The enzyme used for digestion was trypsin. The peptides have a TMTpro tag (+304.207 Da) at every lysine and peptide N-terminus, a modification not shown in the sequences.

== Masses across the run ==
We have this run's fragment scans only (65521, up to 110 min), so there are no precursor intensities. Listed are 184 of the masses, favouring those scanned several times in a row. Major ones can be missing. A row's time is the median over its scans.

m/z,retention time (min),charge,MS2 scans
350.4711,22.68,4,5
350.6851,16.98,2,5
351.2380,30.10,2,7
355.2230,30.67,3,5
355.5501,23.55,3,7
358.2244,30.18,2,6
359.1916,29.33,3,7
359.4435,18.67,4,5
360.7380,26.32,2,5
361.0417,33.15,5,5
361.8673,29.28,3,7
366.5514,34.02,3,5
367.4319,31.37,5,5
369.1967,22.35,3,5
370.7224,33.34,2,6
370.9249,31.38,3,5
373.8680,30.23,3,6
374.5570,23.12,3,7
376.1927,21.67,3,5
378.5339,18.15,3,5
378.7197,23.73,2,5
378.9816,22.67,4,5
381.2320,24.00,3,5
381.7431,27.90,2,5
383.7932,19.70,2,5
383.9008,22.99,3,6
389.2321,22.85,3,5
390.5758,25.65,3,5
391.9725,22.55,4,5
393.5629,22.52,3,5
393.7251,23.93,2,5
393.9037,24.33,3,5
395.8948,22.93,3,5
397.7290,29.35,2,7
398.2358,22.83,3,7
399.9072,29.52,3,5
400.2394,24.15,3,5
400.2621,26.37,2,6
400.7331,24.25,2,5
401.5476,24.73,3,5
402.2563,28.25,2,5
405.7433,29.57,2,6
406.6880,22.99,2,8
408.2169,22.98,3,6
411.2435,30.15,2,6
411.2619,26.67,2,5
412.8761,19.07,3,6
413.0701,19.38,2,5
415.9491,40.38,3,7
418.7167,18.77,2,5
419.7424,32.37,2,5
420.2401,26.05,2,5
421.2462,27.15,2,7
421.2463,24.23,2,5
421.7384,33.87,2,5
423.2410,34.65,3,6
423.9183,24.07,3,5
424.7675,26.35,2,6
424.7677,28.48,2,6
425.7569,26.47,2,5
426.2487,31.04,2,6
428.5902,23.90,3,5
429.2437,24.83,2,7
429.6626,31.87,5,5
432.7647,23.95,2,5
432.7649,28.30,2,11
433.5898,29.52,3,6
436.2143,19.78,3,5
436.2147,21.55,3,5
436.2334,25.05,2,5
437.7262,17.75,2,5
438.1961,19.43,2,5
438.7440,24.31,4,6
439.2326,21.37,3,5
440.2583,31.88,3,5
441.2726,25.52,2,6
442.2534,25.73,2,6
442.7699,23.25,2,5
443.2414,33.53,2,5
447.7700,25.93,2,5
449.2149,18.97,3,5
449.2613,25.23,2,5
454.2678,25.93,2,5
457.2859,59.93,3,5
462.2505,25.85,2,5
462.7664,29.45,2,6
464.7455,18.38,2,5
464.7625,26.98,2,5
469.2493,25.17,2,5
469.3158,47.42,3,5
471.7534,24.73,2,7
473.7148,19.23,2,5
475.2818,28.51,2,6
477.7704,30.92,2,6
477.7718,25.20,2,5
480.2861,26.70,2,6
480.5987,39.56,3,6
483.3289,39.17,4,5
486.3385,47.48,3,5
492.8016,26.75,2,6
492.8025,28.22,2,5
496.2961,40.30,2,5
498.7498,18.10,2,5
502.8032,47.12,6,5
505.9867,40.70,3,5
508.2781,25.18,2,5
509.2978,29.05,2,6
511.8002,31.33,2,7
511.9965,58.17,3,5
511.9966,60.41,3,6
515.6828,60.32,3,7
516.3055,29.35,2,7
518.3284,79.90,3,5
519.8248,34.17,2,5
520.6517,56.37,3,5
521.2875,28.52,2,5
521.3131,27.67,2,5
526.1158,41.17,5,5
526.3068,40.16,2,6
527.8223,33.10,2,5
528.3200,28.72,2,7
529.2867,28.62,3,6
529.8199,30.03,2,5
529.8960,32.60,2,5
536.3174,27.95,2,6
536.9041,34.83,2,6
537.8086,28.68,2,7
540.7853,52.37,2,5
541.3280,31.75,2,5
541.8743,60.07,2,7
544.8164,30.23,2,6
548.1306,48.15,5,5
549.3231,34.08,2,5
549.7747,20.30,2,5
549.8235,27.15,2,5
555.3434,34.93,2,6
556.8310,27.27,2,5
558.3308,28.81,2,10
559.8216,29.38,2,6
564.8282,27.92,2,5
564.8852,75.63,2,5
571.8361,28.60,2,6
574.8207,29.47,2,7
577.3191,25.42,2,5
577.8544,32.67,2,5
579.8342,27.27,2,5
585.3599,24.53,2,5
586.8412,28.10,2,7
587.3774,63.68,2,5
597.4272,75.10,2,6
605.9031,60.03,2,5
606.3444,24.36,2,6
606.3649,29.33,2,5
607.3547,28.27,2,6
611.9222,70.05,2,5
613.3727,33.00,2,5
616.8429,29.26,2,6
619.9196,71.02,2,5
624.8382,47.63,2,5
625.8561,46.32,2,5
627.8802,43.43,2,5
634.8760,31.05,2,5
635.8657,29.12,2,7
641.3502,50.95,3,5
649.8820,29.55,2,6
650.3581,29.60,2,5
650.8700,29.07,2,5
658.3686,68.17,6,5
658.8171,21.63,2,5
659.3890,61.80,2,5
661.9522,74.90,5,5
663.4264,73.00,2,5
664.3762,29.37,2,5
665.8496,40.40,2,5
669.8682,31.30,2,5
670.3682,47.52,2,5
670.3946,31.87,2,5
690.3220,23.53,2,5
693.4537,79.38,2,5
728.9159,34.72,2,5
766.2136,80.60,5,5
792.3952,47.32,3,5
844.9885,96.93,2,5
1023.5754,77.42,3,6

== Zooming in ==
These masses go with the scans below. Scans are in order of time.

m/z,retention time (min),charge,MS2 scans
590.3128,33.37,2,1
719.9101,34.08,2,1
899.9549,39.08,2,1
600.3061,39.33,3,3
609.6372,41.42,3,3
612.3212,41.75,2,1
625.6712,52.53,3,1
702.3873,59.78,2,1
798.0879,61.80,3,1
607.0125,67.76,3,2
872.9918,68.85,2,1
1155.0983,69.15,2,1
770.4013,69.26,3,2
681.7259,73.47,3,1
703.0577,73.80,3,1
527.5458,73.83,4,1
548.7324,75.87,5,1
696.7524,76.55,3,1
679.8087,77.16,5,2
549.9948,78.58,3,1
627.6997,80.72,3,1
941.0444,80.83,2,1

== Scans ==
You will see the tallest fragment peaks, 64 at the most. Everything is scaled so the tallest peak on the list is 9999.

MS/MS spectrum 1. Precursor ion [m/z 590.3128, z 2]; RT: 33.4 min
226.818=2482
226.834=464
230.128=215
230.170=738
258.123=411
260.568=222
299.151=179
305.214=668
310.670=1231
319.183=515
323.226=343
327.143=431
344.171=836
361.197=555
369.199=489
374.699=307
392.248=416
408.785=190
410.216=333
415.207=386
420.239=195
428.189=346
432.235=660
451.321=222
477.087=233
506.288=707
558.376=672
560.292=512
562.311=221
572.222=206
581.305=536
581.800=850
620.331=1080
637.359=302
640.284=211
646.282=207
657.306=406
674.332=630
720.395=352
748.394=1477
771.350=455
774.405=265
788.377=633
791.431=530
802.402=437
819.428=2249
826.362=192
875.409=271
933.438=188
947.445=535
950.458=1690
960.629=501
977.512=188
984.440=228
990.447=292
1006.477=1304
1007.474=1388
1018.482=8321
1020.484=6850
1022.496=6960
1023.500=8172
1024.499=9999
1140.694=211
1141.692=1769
Candidate peptides:
* SNNQAWR (99%)
Fragment ions: tag ion = 305.21, y2-NH3 = 344.17, y2 = 361.20, b1 = 392.25, y3-NH3 = 415.21, y3 = 432.24, b2 = 506.29, y4 = 560.29, parent-H2O^2+ = 581.31, parent-NH3^2+ = 581.80, b3 = 620.33, y5-NH3 = 657.31, y5 = 674.33, a4 = 720.40, b4 = 748.39, y6-NH3 = 771.35, y6 = 788.38, a5 = 791.43, b5-NH3 = 802.40, b5 = 819.43

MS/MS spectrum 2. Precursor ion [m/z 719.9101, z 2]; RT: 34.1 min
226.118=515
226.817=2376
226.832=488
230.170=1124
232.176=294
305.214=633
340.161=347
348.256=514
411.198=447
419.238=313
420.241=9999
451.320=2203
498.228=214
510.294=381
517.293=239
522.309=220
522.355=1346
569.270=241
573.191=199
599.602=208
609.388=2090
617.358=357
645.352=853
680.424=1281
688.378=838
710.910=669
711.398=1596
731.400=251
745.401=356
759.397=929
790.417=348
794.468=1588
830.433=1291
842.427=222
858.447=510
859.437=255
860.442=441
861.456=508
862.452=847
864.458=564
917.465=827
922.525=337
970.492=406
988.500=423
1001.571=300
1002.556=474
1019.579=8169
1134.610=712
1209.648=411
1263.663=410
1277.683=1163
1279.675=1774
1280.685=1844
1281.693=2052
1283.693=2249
Candidate peptides:
* DPQNASAK (99%)
Fragment ions: internal PQ = 226.12, tag ion = 305.21, internal PQN = 340.16, internal PQNA = 411.20, b1 = 420.24, y1 = 451.32, internal PQNAS = 498.23, y7^2+ = 510.29, b2 = 517.29, y2 = 522.36, internal PQNASA = 569.27, y3 = 609.39, a3 = 617.36, b3 = 645.35, y4 = 680.42, parent-H2O^2+ = 710.91, parent-NH3^2+ = 711.40, a4 = 731.40, b4 = 759.40, y5 = 794.47, b5 = 830.43, b6 = 917.47, y6 = 922.53, b7-H2O = 970.49, b7 = 988.50, y7-H2O = 1001.57, y7-NH3 = 1002.56, y7 = 1019.58

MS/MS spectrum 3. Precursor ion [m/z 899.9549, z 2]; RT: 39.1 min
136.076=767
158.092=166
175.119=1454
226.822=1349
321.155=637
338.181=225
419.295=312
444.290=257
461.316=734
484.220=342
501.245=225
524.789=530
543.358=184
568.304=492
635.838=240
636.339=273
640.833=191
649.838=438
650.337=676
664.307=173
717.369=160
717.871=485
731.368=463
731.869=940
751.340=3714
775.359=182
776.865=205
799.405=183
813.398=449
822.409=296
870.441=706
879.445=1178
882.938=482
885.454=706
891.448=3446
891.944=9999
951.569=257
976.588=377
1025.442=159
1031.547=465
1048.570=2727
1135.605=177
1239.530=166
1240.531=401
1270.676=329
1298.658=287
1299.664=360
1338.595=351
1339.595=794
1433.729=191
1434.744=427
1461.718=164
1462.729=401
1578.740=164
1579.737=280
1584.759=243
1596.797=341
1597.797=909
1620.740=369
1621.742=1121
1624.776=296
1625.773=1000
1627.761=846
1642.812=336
Candidate peptides:
* RVSQASDSYYYR (99%)
Fragment ions: Imm-Y = 136.08, y1-NH3 = 158.09, y1 = 175.12, y2-NH3 = 321.16, y2 = 338.18, b1 = 461.32, y3-NH3 = 484.22, y3 = 501.25, b7^2+ = 524.79, b2-NH3 = 543.36, b8^2+ = 568.30, b9-H2O^2+ = 640.83, b9^2+ = 649.84, b9^2+ iso1 = 650.34, y4 = 664.31, b10^2+ = 731.37, y5 = 751.34, parent-NH3^2+ = 891.45, b7-NH3 = 1031.55, b7 = 1048.57, b8 = 1135.61, y10 = 1239.53, a9 = 1270.68, b9 = 1298.66, b9 iso1 = 1299.66, y11 = 1338.60, a10 = 1433.73, b10 = 1461.72, a11 = 1596.80, b11 = 1624.78

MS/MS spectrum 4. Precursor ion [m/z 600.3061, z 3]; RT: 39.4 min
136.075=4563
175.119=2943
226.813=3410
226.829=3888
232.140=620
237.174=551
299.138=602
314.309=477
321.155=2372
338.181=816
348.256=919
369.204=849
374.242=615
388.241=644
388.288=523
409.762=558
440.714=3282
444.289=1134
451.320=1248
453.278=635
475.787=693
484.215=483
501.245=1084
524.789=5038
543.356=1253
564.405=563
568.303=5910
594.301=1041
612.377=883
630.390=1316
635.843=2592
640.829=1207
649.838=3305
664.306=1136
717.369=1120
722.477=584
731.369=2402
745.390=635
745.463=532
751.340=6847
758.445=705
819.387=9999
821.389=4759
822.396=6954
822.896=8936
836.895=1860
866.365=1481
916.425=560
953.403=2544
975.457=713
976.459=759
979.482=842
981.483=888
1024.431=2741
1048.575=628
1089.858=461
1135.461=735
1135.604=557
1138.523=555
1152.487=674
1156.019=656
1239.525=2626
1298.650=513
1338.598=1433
Same neutral mass as scan 3, at another charge and at about the same time. The peaks in common include scan 3's b10^2+, y1, y2, y3, y4, y5, y10 and y11.
Candidate peptides:
* RVSQASDSYYYR (99%)
Fragment ions: Imm-Y = 136.08, y1 = 175.12, y2-NH3 = 321.16, y2 = 338.18, b4^2+ = 388.24, y3-NH3 = 484.22, y3 = 501.25, b7^2+ = 524.79, b2-NH3 = 543.36, b8^2+ = 568.30, parent-H2O^3+ = 594.30, b3-NH3 = 630.39, b9-H2O^2+ = 640.83, b9^2+ = 649.84, y4 = 664.31, b10^2+ = 731.37, y5 = 751.34, b4-NH3 = 758.45, y6 = 866.37, y7 = 953.40, y8 = 1024.43, b7 = 1048.58, y9-NH3 = 1135.46, b8 = 1135.60, y9 = 1152.49, y10 = 1239.53, b9 = 1298.65, y11 = 1338.60

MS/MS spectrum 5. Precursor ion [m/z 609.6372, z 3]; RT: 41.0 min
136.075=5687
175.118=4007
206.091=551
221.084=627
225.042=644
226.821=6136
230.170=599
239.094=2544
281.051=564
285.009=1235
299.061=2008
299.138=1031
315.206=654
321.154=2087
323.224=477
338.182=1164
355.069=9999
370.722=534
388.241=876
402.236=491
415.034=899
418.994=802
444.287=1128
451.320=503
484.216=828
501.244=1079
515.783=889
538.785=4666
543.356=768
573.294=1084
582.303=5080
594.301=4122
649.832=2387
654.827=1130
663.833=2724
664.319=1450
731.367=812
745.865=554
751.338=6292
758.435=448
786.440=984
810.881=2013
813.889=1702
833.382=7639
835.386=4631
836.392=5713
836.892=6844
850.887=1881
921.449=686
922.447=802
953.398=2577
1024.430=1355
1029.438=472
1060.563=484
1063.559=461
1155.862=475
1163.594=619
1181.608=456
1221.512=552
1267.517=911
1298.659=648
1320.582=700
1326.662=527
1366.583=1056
Against scan 4, the neutral mass is about 27.99 Da heavier. The peaks in common include scan 4's y1, y2, y3, y5, y7 and y8. Moved by the same mass, divided by the ion's charge: that scan's b4^2+ to 402.24, b7^2+ to 538.79, b8 to 1163.59, b8^2+ to 582.30, b9 to 1326.66.
Candidate peptides:
* RVS[Formyl]QASDSYYYR (90%)
Fragment ions: Imm-Y = 136.08, y1 = 175.12, y2-NH3 = 321.15, y2 = 338.18, b4^2+ = 402.24, y3-NH3 = 484.22, y3 = 501.24, b7^2+ = 538.79, b2-NH3 = 543.36, b8-H2O^2+ = 573.29, b8^2+ = 582.30, b9-H2O^2+ = 654.83, b9^2+ = 663.83, y5 = 751.34, b4-NH3 = 786.44, y7 = 953.40, y8 = 1024.43, b8 = 1163.59, y10 = 1267.52, a9 = 1298.66, b9 = 1326.66, y11 = 1366.58

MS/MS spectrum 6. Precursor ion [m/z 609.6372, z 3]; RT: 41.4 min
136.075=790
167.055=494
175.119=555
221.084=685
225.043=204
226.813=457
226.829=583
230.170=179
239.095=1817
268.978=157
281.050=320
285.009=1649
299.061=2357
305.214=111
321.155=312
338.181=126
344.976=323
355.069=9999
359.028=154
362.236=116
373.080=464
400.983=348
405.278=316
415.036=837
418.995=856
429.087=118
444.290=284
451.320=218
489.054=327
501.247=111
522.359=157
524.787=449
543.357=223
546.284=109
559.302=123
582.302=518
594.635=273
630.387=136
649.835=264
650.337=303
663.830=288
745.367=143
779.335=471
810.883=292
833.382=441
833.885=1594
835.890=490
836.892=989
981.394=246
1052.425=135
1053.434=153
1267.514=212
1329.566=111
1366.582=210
Candidate peptides:
* RVSQASDS[Formyl]YYYR (40%)
Fragment ions: Imm-Y = 136.08, y1 = 175.12, tag ion = 305.21, y2-NH3 = 321.16, y2 = 338.18, y3 = 501.25, b7^2+ = 524.79, b2-NH3 = 543.36, b8^2+ = 582.30, b3-NH3 = 630.39, b9^2+ = 663.83, b10^2+ = 745.37, y5 = 779.34, y7 = 981.39, y8 = 1052.43, y8 iso1 = 1053.43, y10 = 1267.51, y11 = 1366.58

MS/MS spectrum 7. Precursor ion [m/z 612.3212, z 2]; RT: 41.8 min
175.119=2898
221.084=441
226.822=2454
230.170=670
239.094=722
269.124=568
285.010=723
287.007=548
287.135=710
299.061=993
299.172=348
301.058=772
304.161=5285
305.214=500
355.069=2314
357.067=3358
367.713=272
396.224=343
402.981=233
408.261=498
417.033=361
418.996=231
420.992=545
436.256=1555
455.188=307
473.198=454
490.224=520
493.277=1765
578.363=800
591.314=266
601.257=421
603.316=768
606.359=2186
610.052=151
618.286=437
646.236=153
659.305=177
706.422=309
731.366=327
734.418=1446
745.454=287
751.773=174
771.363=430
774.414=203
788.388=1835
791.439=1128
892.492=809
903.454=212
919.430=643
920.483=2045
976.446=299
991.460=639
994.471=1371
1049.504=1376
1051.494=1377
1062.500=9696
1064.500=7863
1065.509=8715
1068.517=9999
Candidate peptides:
* MGLQGEER (99%)
Fragment ions: y1 = 175.12, y2-NH3 = 287.14, internal GLQ = 299.17, y2 = 304.16, tag ion = 305.21, a1 = 408.26, b1 = 436.26, y4-NH3 = 473.20, y4 = 490.22, b2 = 493.28, a3 = 578.36, y5-NH3 = 601.26, parent-H2O^2+ = 603.32, b3 = 606.36, y5 = 618.29, a4 = 706.42, y6 = 731.37, b4 = 734.42, y7-NH3 = 771.36, b5-NH3 = 774.41, y7 = 788.39, b5 = 791.44, a6 = 892.49, b6-NH3 = 903.45, b6 = 920.48

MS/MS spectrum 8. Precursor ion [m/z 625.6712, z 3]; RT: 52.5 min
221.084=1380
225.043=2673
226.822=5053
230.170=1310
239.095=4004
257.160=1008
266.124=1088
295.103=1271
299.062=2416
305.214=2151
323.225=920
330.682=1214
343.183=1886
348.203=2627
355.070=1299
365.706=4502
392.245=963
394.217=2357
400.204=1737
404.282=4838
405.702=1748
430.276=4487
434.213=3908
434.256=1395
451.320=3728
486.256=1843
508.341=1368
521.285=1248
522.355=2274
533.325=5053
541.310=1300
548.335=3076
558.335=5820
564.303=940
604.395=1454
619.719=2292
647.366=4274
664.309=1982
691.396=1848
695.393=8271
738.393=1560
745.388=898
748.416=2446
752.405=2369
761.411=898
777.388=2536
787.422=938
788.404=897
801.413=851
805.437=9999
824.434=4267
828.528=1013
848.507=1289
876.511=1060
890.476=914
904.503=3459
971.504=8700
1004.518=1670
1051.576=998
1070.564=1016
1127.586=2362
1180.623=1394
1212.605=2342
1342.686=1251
Candidate peptides:
* VENTGVFEHQGVVR (99%)
Fragment ions: y2-NH3 = 257.16, internal HQ = 266.12, tag ion = 305.21, y6^2+ = 348.20, b1 = 404.28, y4 = 430.28, y8^2+ = 486.26, b2 = 533.33, y5-NH3 = 541.31, y5 = 558.34, y10^2+ = 564.30, b3 = 647.37, y6 = 695.39, b4 = 748.42, b5-H2O = 787.42, b5-NH3 = 788.40, b12^2+ = 801.41, b5 = 805.44, y7 = 824.43, a6 = 876.51, b6 = 904.50, y8 = 971.50, b7 = 1051.58, y9 = 1070.56, y10 = 1127.59, b8 = 1180.62, y12 = 1342.69

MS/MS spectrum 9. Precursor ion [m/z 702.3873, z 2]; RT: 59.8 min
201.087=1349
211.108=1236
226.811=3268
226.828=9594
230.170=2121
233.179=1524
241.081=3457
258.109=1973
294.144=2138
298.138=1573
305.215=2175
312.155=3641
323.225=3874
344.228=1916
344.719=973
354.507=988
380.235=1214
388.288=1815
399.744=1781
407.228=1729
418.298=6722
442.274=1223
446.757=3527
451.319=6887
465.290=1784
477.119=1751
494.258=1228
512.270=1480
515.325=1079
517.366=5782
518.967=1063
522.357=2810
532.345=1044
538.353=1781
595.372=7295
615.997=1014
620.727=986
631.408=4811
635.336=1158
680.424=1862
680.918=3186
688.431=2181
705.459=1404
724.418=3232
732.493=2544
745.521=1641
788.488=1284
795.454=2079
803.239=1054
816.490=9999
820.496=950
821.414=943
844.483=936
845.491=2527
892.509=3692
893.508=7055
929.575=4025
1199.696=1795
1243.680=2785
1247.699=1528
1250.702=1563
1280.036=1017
Candidate peptides: unknown

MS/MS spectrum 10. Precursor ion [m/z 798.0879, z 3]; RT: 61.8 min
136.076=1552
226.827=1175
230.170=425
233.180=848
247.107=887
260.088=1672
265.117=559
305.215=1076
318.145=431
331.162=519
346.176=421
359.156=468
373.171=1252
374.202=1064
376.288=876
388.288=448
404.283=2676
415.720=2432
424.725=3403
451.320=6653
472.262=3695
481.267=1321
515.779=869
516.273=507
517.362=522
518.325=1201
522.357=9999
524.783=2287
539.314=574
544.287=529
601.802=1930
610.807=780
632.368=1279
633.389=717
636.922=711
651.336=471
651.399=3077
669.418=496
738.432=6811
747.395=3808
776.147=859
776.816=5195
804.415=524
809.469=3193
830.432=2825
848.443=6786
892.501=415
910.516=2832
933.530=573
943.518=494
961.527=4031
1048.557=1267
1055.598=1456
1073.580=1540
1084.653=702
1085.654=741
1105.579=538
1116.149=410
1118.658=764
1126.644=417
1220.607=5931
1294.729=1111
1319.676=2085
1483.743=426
Candidate peptides:
* VNNDTLSGDVYTASEAK (99%)
Fragment ions: Imm-Y = 136.08, internal YT-H2O = 247.11, internal SGD = 260.09, internal YT = 265.12, tag ion = 305.22, internal SGDV = 359.16, internal LSGD = 373.17, a1 = 376.29, b1 = 404.28, y1 = 451.32, b2 = 518.33, y2 = 522.36, b3 = 632.37, y3-H2O = 633.39, y3 = 651.40, y4 = 738.43, b4 = 747.40, y5 = 809.47, b5-H2O = 830.43, b5 = 848.44, y6-H2O = 892.50, y6 = 910.52, a6 = 933.53, b6-H2O = 943.52, b6 = 961.53, b7 = 1048.56, y7 = 1073.58, b8 = 1105.58, b9 = 1220.61, b10 = 1319.68

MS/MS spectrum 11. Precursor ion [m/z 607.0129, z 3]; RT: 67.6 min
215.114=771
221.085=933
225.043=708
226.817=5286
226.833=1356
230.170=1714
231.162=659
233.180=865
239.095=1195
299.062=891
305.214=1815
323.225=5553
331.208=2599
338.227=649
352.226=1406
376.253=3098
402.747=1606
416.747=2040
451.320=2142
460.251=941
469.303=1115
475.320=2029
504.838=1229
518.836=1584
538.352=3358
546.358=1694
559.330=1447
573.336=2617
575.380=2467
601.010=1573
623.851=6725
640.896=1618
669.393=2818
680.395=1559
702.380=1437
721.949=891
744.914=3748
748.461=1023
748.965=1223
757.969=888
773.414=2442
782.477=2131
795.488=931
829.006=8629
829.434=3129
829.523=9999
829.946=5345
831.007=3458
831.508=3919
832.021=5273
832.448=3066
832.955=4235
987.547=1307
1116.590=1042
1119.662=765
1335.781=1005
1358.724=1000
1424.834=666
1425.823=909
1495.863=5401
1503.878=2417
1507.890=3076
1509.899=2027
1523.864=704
Candidate peptides:
* RIEEITAEIEVGR (99%)
Fragment ions: y2-NH3 = 215.11, b1^2+ = 231.16, tag ion = 305.21, y3 = 331.21, b3^2+ = 352.23, b4^2+ = 416.75, y4 = 460.25, b7^2+ = 559.33, y5 = 573.34, parent-H2O^3+ = 601.01, b8^2+ = 623.85, b9^2+ = 680.40, y6 = 702.38, b10^2+ = 744.91, y7 = 773.41, y9 = 987.55, y10 = 1116.59, y12 = 1358.72

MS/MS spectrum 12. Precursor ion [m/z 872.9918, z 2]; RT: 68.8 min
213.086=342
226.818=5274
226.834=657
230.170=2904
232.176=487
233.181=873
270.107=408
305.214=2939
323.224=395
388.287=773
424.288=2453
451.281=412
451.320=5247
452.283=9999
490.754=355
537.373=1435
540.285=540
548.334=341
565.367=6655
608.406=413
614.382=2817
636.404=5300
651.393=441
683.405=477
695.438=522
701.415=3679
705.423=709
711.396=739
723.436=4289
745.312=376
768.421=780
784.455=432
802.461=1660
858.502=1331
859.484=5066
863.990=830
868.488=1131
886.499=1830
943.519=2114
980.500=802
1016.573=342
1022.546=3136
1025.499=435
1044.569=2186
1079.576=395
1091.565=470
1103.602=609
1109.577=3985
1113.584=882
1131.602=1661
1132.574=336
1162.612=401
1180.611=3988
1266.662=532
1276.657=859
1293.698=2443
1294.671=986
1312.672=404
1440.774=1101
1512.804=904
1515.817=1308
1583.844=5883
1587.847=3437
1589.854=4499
Candidate peptides:
* FIASYGTSYK (99%)
Fragment ions: tag ion = 305.21, a1 = 424.29, y1 = 451.32, b1 = 452.28, a2 = 537.37, b2 = 565.37, a3 = 608.41, y2 = 614.38, b3 = 636.40, y3-H2O = 683.41, a4 = 695.44, y3 = 701.42, b4-H2O = 705.42, b4 = 723.44, y4-H2O = 784.46, y4 = 802.46, a5 = 858.50, y5 = 859.48, parent-H2O^2+ = 863.99, b5-H2O = 868.49, b5 = 886.50, b6 = 943.52, a7 = 1016.57, y6 = 1022.55, b7 = 1044.57, y7-H2O = 1091.57, a8 = 1103.60, y7 = 1109.58, b8-H2O = 1113.58, b8 = 1131.60, y8-H2O = 1162.61, y8 = 1180.61, a9 = 1266.66, b9-H2O = 1276.66, y9 = 1293.70, b9 = 1294.67

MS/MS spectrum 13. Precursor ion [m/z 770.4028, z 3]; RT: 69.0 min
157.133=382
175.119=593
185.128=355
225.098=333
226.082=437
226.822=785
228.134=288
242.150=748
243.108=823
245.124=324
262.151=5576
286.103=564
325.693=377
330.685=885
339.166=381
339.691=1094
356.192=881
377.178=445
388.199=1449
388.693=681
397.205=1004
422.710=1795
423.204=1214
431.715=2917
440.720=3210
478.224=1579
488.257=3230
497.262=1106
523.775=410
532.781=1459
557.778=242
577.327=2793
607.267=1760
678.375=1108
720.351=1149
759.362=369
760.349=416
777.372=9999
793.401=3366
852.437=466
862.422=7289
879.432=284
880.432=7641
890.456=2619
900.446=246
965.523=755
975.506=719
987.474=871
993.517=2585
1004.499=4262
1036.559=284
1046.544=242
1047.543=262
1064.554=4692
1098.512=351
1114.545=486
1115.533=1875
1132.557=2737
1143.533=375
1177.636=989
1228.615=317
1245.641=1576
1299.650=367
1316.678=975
Candidate peptides:
* TGNTDSLALQNIGLETDSR (99%)
Fragment ions: internal LA-CO = 157.13, y1 = 175.12, internal LA = 185.13, internal NI = 228.13, internal LQ = 242.15, internal QN = 243.11, y2-NH3 = 245.12, y2 = 262.15, internal LQN = 356.19, y3 = 377.18, y4 = 478.22, y10-H2O^2+ = 557.78, b3 = 577.33, y5 = 607.27, b4 = 678.38, y6 = 720.35, y7-H2O = 759.36, y7-NH3 = 760.35, y7 = 777.37, b5 = 793.40, a6 = 852.44, b6-H2O = 862.42, b6 = 880.43, y8 = 890.46, a7 = 965.52, b7-H2O = 975.51, y9-NH3 = 987.47, b7 = 993.52, y9 = 1004.50, a8 = 1036.56, b8-H2O = 1046.54, b8-H2O iso1 = 1047.54, b8 = 1064.55, y10-H2O = 1114.55, y10-NH3 = 1115.53, y10 = 1132.56, b9 = 1177.64, y11-NH3 = 1228.62, y11 = 1245.64, y12-NH3 = 1299.65, y12 = 1316.68

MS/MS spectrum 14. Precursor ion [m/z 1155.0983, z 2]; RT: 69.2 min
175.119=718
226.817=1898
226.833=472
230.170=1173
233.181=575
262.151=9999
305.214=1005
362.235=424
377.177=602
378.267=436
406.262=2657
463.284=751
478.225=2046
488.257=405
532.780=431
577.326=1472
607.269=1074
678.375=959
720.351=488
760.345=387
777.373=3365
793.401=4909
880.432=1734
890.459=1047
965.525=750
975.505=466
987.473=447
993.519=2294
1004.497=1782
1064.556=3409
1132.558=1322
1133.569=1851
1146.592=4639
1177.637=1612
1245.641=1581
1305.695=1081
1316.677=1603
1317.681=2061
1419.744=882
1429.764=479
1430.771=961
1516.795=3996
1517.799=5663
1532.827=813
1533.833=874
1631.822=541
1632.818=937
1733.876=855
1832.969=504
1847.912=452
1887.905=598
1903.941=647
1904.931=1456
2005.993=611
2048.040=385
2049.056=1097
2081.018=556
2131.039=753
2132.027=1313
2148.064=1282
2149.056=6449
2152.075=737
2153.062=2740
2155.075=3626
Same neutral mass as scan 13, at another charge and at about the same time. The peaks in common include scan 13's y5, y6, y7, y8, y9, y10, y11 and y12.
Candidate peptides:
* TGNTDSLALQNIGLETDSR (99%)
Fragment ions: y1 = 175.12, y2 = 262.15, tag ion = 305.21, y3 = 377.18, a1 = 378.27, b1 = 406.26, b2 = 463.28, y4 = 478.23, b3 = 577.33, y5 = 607.27, b4 = 678.38, y6 = 720.35, y7-NH3 = 760.35, y7 = 777.37, b5 = 793.40, b6 = 880.43, y8 = 890.46, a7 = 965.53, b7-H2O = 975.51, y9-NH3 = 987.47, b7 = 993.52, y9 = 1004.50, b8 = 1064.56, y10 = 1132.56, y10 iso1 = 1133.57, parent-NH3^2+ = 1146.59, b9 = 1177.64, y11 = 1245.64, b10 = 1305.70, y12 = 1316.68, y12 iso1 = 1317.68, b11 = 1419.74, y13 = 1429.76, y14 = 1516.80, y14 iso1 = 1517.80, b12 = 1532.83, b12 iso1 = 1533.83, y15 = 1631.82, y15 iso1 = 1632.82, y18 = 1903.94, y18 iso1 = 1904.93, b17 = 2048.04

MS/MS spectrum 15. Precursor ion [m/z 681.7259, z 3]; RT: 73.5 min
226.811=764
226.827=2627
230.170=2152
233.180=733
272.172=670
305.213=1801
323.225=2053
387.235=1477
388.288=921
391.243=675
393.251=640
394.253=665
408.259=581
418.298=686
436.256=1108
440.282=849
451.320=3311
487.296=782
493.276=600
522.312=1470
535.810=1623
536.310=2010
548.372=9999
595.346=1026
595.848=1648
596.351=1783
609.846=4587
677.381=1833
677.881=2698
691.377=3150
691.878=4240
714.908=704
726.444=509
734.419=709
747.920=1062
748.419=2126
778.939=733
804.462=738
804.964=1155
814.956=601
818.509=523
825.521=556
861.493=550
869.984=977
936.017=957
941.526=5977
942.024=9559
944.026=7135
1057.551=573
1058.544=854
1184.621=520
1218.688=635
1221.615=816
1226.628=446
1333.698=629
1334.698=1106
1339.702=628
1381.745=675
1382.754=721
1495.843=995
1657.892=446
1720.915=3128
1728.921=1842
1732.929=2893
Candidate peptides: not identified

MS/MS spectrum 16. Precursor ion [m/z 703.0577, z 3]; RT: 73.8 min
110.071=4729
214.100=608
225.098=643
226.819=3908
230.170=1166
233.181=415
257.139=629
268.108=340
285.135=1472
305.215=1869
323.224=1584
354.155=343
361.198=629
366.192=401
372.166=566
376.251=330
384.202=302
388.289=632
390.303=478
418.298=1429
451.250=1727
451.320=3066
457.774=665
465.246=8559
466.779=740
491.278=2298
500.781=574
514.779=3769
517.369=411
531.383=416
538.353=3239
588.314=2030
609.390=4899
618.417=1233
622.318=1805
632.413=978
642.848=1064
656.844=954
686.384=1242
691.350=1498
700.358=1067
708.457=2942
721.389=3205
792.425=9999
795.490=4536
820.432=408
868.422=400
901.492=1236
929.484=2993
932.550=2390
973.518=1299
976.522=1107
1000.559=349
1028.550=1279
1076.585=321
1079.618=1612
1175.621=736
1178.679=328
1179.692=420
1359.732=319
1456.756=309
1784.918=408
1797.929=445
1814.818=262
Candidate peptides:
* ADMVAHVFHSVASK (99%)
Fragment ions: Imm-H = 110.07, internal HS = 225.10, internal FH-CO = 257.14, internal FH = 285.14, tag ion = 305.22, internal FHS-H2O = 354.16, internal FHS = 372.17, b1 = 376.25, internal HVF = 384.20, y1 = 451.32, y6-H2O^2+ = 457.77, b6^2+ = 465.25, y6^2+ = 466.78, b2 = 491.28, b7^2+ = 514.78, y2 = 538.35, b8^2+ = 588.31, y3 = 609.39, b3 = 622.32, b9^2+ = 656.84, b10-H2O^2+ = 691.35, b10^2+ = 700.36, y4 = 708.46, b4 = 721.39, b5 = 792.43, y5 = 795.49, a6 = 901.49, b6 = 929.48, y6 = 932.55, a7 = 1000.56, b7 = 1028.55, y7 = 1079.62, b8 = 1175.62, y8 = 1178.68, y8 iso1 = 1179.69

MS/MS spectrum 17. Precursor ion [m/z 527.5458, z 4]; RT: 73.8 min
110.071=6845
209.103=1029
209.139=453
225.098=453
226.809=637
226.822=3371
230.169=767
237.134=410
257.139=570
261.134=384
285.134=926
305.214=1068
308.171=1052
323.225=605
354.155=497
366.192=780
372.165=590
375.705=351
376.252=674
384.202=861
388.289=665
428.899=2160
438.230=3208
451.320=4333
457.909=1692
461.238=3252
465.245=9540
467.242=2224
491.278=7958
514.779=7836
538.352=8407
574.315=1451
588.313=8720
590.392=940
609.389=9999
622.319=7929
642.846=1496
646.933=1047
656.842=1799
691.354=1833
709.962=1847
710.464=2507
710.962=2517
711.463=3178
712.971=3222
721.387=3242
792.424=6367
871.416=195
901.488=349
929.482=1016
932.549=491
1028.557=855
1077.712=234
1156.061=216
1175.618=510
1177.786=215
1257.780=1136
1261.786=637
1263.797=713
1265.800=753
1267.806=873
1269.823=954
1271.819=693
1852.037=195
Same neutral mass as scan 16, in a different charge state and at about the same time. Recurring here: that scan's b7^2+, b8, b8^2+, b9^2+, y1, y2, y3 and y6.
Candidate peptides:
* ADMVAHVFHSVASK (99%)
Fragment ions: Imm-H = 110.07, internal AH = 209.10, internal HV-CO = 209.14, internal HS = 225.10, internal HV = 237.13, internal FH-CO = 257.14, internal FH = 285.13, tag ion = 305.21, internal VAH = 308.17, internal FHS-H2O = 354.16, internal FHS = 372.17, b1 = 376.25, internal HVF = 384.20, b9^3+ = 438.23, y1 = 451.32, b6^2+ = 465.25, b10^3+ = 467.24, b2 = 491.28, b7^2+ = 514.78, y2 = 538.35, b8^2+ = 588.31, y3 = 609.39, b3 = 622.32, b9^2+ = 656.84, b10-H2O^2+ = 691.35, b4 = 721.39, b5 = 792.42, a6 = 901.49, b6 = 929.48, y6 = 932.55, b7 = 1028.56, b8 = 1175.62

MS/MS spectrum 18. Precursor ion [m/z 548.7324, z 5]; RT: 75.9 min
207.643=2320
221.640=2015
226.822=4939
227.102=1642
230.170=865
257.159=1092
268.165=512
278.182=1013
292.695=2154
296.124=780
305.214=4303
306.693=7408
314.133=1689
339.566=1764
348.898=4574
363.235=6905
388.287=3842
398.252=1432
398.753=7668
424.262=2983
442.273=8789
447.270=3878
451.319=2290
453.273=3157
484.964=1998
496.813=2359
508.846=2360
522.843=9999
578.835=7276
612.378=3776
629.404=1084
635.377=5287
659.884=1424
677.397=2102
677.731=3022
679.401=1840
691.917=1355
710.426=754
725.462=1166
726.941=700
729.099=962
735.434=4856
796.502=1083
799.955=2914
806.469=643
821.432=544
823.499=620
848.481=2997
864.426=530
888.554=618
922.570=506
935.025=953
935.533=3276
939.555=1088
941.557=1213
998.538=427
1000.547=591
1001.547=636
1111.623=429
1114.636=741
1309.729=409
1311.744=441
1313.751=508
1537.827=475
Candidate peptides:
* HLGKPESLLSFVTDRK (99%)
Fragment ions: b1^2+ = 221.64, internal PE = 227.10, b2^2+ = 278.18, internal PES-H2O = 296.12, tag ion = 305.21, b3^2+ = 306.69, internal PES = 314.13, b4^3+ = 348.90, b6^3+ = 424.26, b1 = 442.27, y1 = 451.32, b7^3+ = 453.27, b4^2+ = 522.84, y7^2+ = 578.84, b3 = 612.38, y8^2+ = 635.38, b7^2+ = 679.40, y9^2+ = 691.92, b8-H2O^2+ = 726.94, y14^3+ = 729.10, y10^2+ = 735.43, y11^2+ = 799.96, y4-NH3 = 806.47, y4 = 823.50, y12^2+ = 848.48, y5 = 922.57

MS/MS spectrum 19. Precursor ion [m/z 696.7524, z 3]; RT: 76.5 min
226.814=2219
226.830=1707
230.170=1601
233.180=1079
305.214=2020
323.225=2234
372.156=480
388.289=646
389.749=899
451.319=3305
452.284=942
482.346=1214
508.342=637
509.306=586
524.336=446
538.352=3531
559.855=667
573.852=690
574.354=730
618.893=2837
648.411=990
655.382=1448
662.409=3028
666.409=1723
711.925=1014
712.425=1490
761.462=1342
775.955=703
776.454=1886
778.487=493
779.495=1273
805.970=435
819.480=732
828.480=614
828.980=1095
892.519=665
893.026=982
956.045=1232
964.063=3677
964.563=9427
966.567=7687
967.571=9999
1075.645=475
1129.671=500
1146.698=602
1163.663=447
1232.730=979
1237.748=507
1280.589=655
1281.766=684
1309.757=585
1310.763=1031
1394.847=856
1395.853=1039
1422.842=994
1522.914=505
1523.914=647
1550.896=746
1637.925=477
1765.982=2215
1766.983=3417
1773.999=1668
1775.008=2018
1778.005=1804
Candidate peptides:
* FGLRPSLAYLQSK (70%)
* FGLRPSIAYLQSK (30%)
Fragment ions, taking the likeliest candidate: tag ion = 305.21, b4^2+ = 389.75, y1 = 451.32, b1 = 452.28, b2 = 509.31, y2 = 538.35, b8^2+ = 573.85, b8^2+ iso1 = 574.35, b9^2+ = 655.38, y3 = 666.41, b10^2+ = 711.93, b10^2+ iso1 = 712.43, b4-NH3 = 761.46, b11^2+ = 775.96, b4 = 778.49, y4 = 779.50, b12^2+ = 819.48, b7 = 1075.65, b8-NH3 = 1129.67, b8 = 1146.70, a9 = 1281.77, b9 = 1309.76, y9 = 1310.76, a10 = 1394.85, a10 iso1 = 1395.85, b10 = 1422.84, a11 = 1522.91, a11 iso1 = 1523.91, b11 = 1550.90, b12 = 1637.93

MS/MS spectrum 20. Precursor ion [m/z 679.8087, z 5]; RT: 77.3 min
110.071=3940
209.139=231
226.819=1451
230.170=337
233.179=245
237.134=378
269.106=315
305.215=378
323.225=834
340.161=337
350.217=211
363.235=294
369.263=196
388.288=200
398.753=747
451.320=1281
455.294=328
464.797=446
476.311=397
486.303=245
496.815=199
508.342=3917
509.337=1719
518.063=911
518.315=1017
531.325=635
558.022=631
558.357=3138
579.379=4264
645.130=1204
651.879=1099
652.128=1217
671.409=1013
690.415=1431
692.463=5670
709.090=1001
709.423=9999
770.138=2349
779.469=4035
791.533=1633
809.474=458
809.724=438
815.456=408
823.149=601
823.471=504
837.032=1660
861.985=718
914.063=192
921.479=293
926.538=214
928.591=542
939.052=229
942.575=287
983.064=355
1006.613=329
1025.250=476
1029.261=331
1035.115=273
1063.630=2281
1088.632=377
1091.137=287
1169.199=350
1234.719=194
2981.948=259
Candidate peptides: unidentified

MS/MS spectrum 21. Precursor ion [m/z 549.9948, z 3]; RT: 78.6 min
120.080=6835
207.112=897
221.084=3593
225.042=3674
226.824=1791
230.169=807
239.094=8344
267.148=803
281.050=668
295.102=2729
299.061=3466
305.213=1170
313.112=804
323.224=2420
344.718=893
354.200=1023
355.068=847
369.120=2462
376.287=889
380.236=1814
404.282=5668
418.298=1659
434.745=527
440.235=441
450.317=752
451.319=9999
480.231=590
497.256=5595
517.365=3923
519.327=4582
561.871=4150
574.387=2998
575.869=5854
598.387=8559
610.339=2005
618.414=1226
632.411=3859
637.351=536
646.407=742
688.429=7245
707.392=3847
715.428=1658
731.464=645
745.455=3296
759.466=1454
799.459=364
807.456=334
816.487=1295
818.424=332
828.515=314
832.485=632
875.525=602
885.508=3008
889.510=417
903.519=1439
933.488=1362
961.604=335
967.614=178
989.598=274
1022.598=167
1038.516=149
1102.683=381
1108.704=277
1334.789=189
Candidate peptides:
* VIGNAGSFFK (99%)
Fragment ions: Imm-F = 120.08, tag ion = 305.21, a1 = 376.29, b1 = 404.28, y1 = 451.32, b2 = 517.37, b3 = 574.39, y2 = 598.39, b4 = 688.43, y3 = 745.46, b5 = 759.47, b6-NH3 = 799.46, b6 = 816.49, y4 = 832.49, a7 = 875.53, b7-H2O = 885.51, y5 = 889.51, b7 = 903.52

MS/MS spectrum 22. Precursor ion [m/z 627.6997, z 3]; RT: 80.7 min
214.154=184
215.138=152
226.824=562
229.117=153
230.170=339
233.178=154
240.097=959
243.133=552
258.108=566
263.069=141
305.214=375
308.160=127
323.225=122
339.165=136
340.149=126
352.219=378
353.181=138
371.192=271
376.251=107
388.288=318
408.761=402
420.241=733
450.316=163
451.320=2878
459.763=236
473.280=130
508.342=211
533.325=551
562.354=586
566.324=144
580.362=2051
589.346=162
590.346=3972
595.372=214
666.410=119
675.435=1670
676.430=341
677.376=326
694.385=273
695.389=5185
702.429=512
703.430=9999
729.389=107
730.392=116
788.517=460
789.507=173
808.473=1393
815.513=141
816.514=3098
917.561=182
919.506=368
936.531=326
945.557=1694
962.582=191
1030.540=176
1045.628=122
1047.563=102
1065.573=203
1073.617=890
Candidate peptides:
* DLGLIEQIDEK (99%)
Fragment ions: internal IE-CO = 215.14, internal ID = 229.12, internal EQ-H2O = 240.10, internal IE = 243.13, internal EQ = 258.11, tag ion = 305.21, internal IEQ-H2O = 353.18, internal IEQ = 371.19, b1 = 420.24, y1 = 451.32, y5-H2O^2+ = 459.76, b2 = 533.33, a3 = 562.35, y2 = 580.36, b3 = 590.35, a4 = 675.44, y3-H2O = 677.38, y3 = 695.39, b4 = 703.43, a5 = 788.52, y4 = 808.47, b5 = 816.51, a6 = 917.56, y5-NH3 = 919.51, y5 = 936.53, b6 = 945.56, a7 = 1045.63, y6-H2O = 1047.56, y6 = 1065.57, b7 = 1073.62

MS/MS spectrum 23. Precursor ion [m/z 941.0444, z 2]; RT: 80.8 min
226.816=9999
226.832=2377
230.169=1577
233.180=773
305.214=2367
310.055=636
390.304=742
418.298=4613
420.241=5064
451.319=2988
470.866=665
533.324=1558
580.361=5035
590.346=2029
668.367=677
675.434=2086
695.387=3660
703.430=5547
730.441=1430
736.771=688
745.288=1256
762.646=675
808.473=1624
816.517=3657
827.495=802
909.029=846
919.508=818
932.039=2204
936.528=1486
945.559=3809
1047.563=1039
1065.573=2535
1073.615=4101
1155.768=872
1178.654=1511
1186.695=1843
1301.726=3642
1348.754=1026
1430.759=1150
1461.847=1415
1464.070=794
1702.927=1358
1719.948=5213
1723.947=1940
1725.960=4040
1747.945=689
Same neutral mass as scan 22, in a different charge state and at about the same time. Recurring here: scan 22's b6, b7, y1, y2, y3, y4, y5 and y6.
Candidate peptides:
* DLGLIEQIDEK (99%)
Fragment ions: tag ion = 305.21, b1 = 420.24, y1 = 451.32, b2 = 533.32, y2 = 580.36, b3 = 590.35, a4 = 675.43, y3 = 695.39, b4 = 703.43, y4 = 808.47, b5 = 816.52, y5-NH3 = 919.51, parent-H2O^2+ = 932.04, y5 = 936.53, b6 = 945.56, y6-H2O = 1047.56, y6 = 1065.57, b7 = 1073.62, y7 = 1178.65, b8 = 1186.70, b9 = 1301.73, y9 = 1348.75, b10 = 1430.76, y10 = 1461.85

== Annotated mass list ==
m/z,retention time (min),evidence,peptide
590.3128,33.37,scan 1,SNNQAWR
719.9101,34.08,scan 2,DPQNASAK
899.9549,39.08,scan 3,RVSQASDSYYYR
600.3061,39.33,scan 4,RVSQASDSYYYR
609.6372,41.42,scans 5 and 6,RVS[Formyl]QASDSYYYR
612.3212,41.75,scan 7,MGLQGEER
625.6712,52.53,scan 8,VENTGVFEHQGVVR
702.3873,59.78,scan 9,unlabelled
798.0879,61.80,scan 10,VNNDTLSGDVYTASEAK
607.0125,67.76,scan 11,RIEEITAEIEVGR
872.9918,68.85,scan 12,FIASYGTSYK
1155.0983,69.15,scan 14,TGNTDSLALQNIGLETDSR
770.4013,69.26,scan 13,TGNTDSLALQNIGLETDSR
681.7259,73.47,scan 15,unlabelled
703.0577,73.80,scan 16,ADMVAHVFHSVASK
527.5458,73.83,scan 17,ADMVAHVFHSVASK
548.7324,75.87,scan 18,HLGKPESLLSFVTDRK
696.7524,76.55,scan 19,FGLRPSLAYLQSK (I or L uncertain)
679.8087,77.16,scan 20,unlabelled
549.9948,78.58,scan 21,VIGNAGSFFK
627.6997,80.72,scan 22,DLGLIEQIDEK
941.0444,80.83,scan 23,DLGLIEQIDEK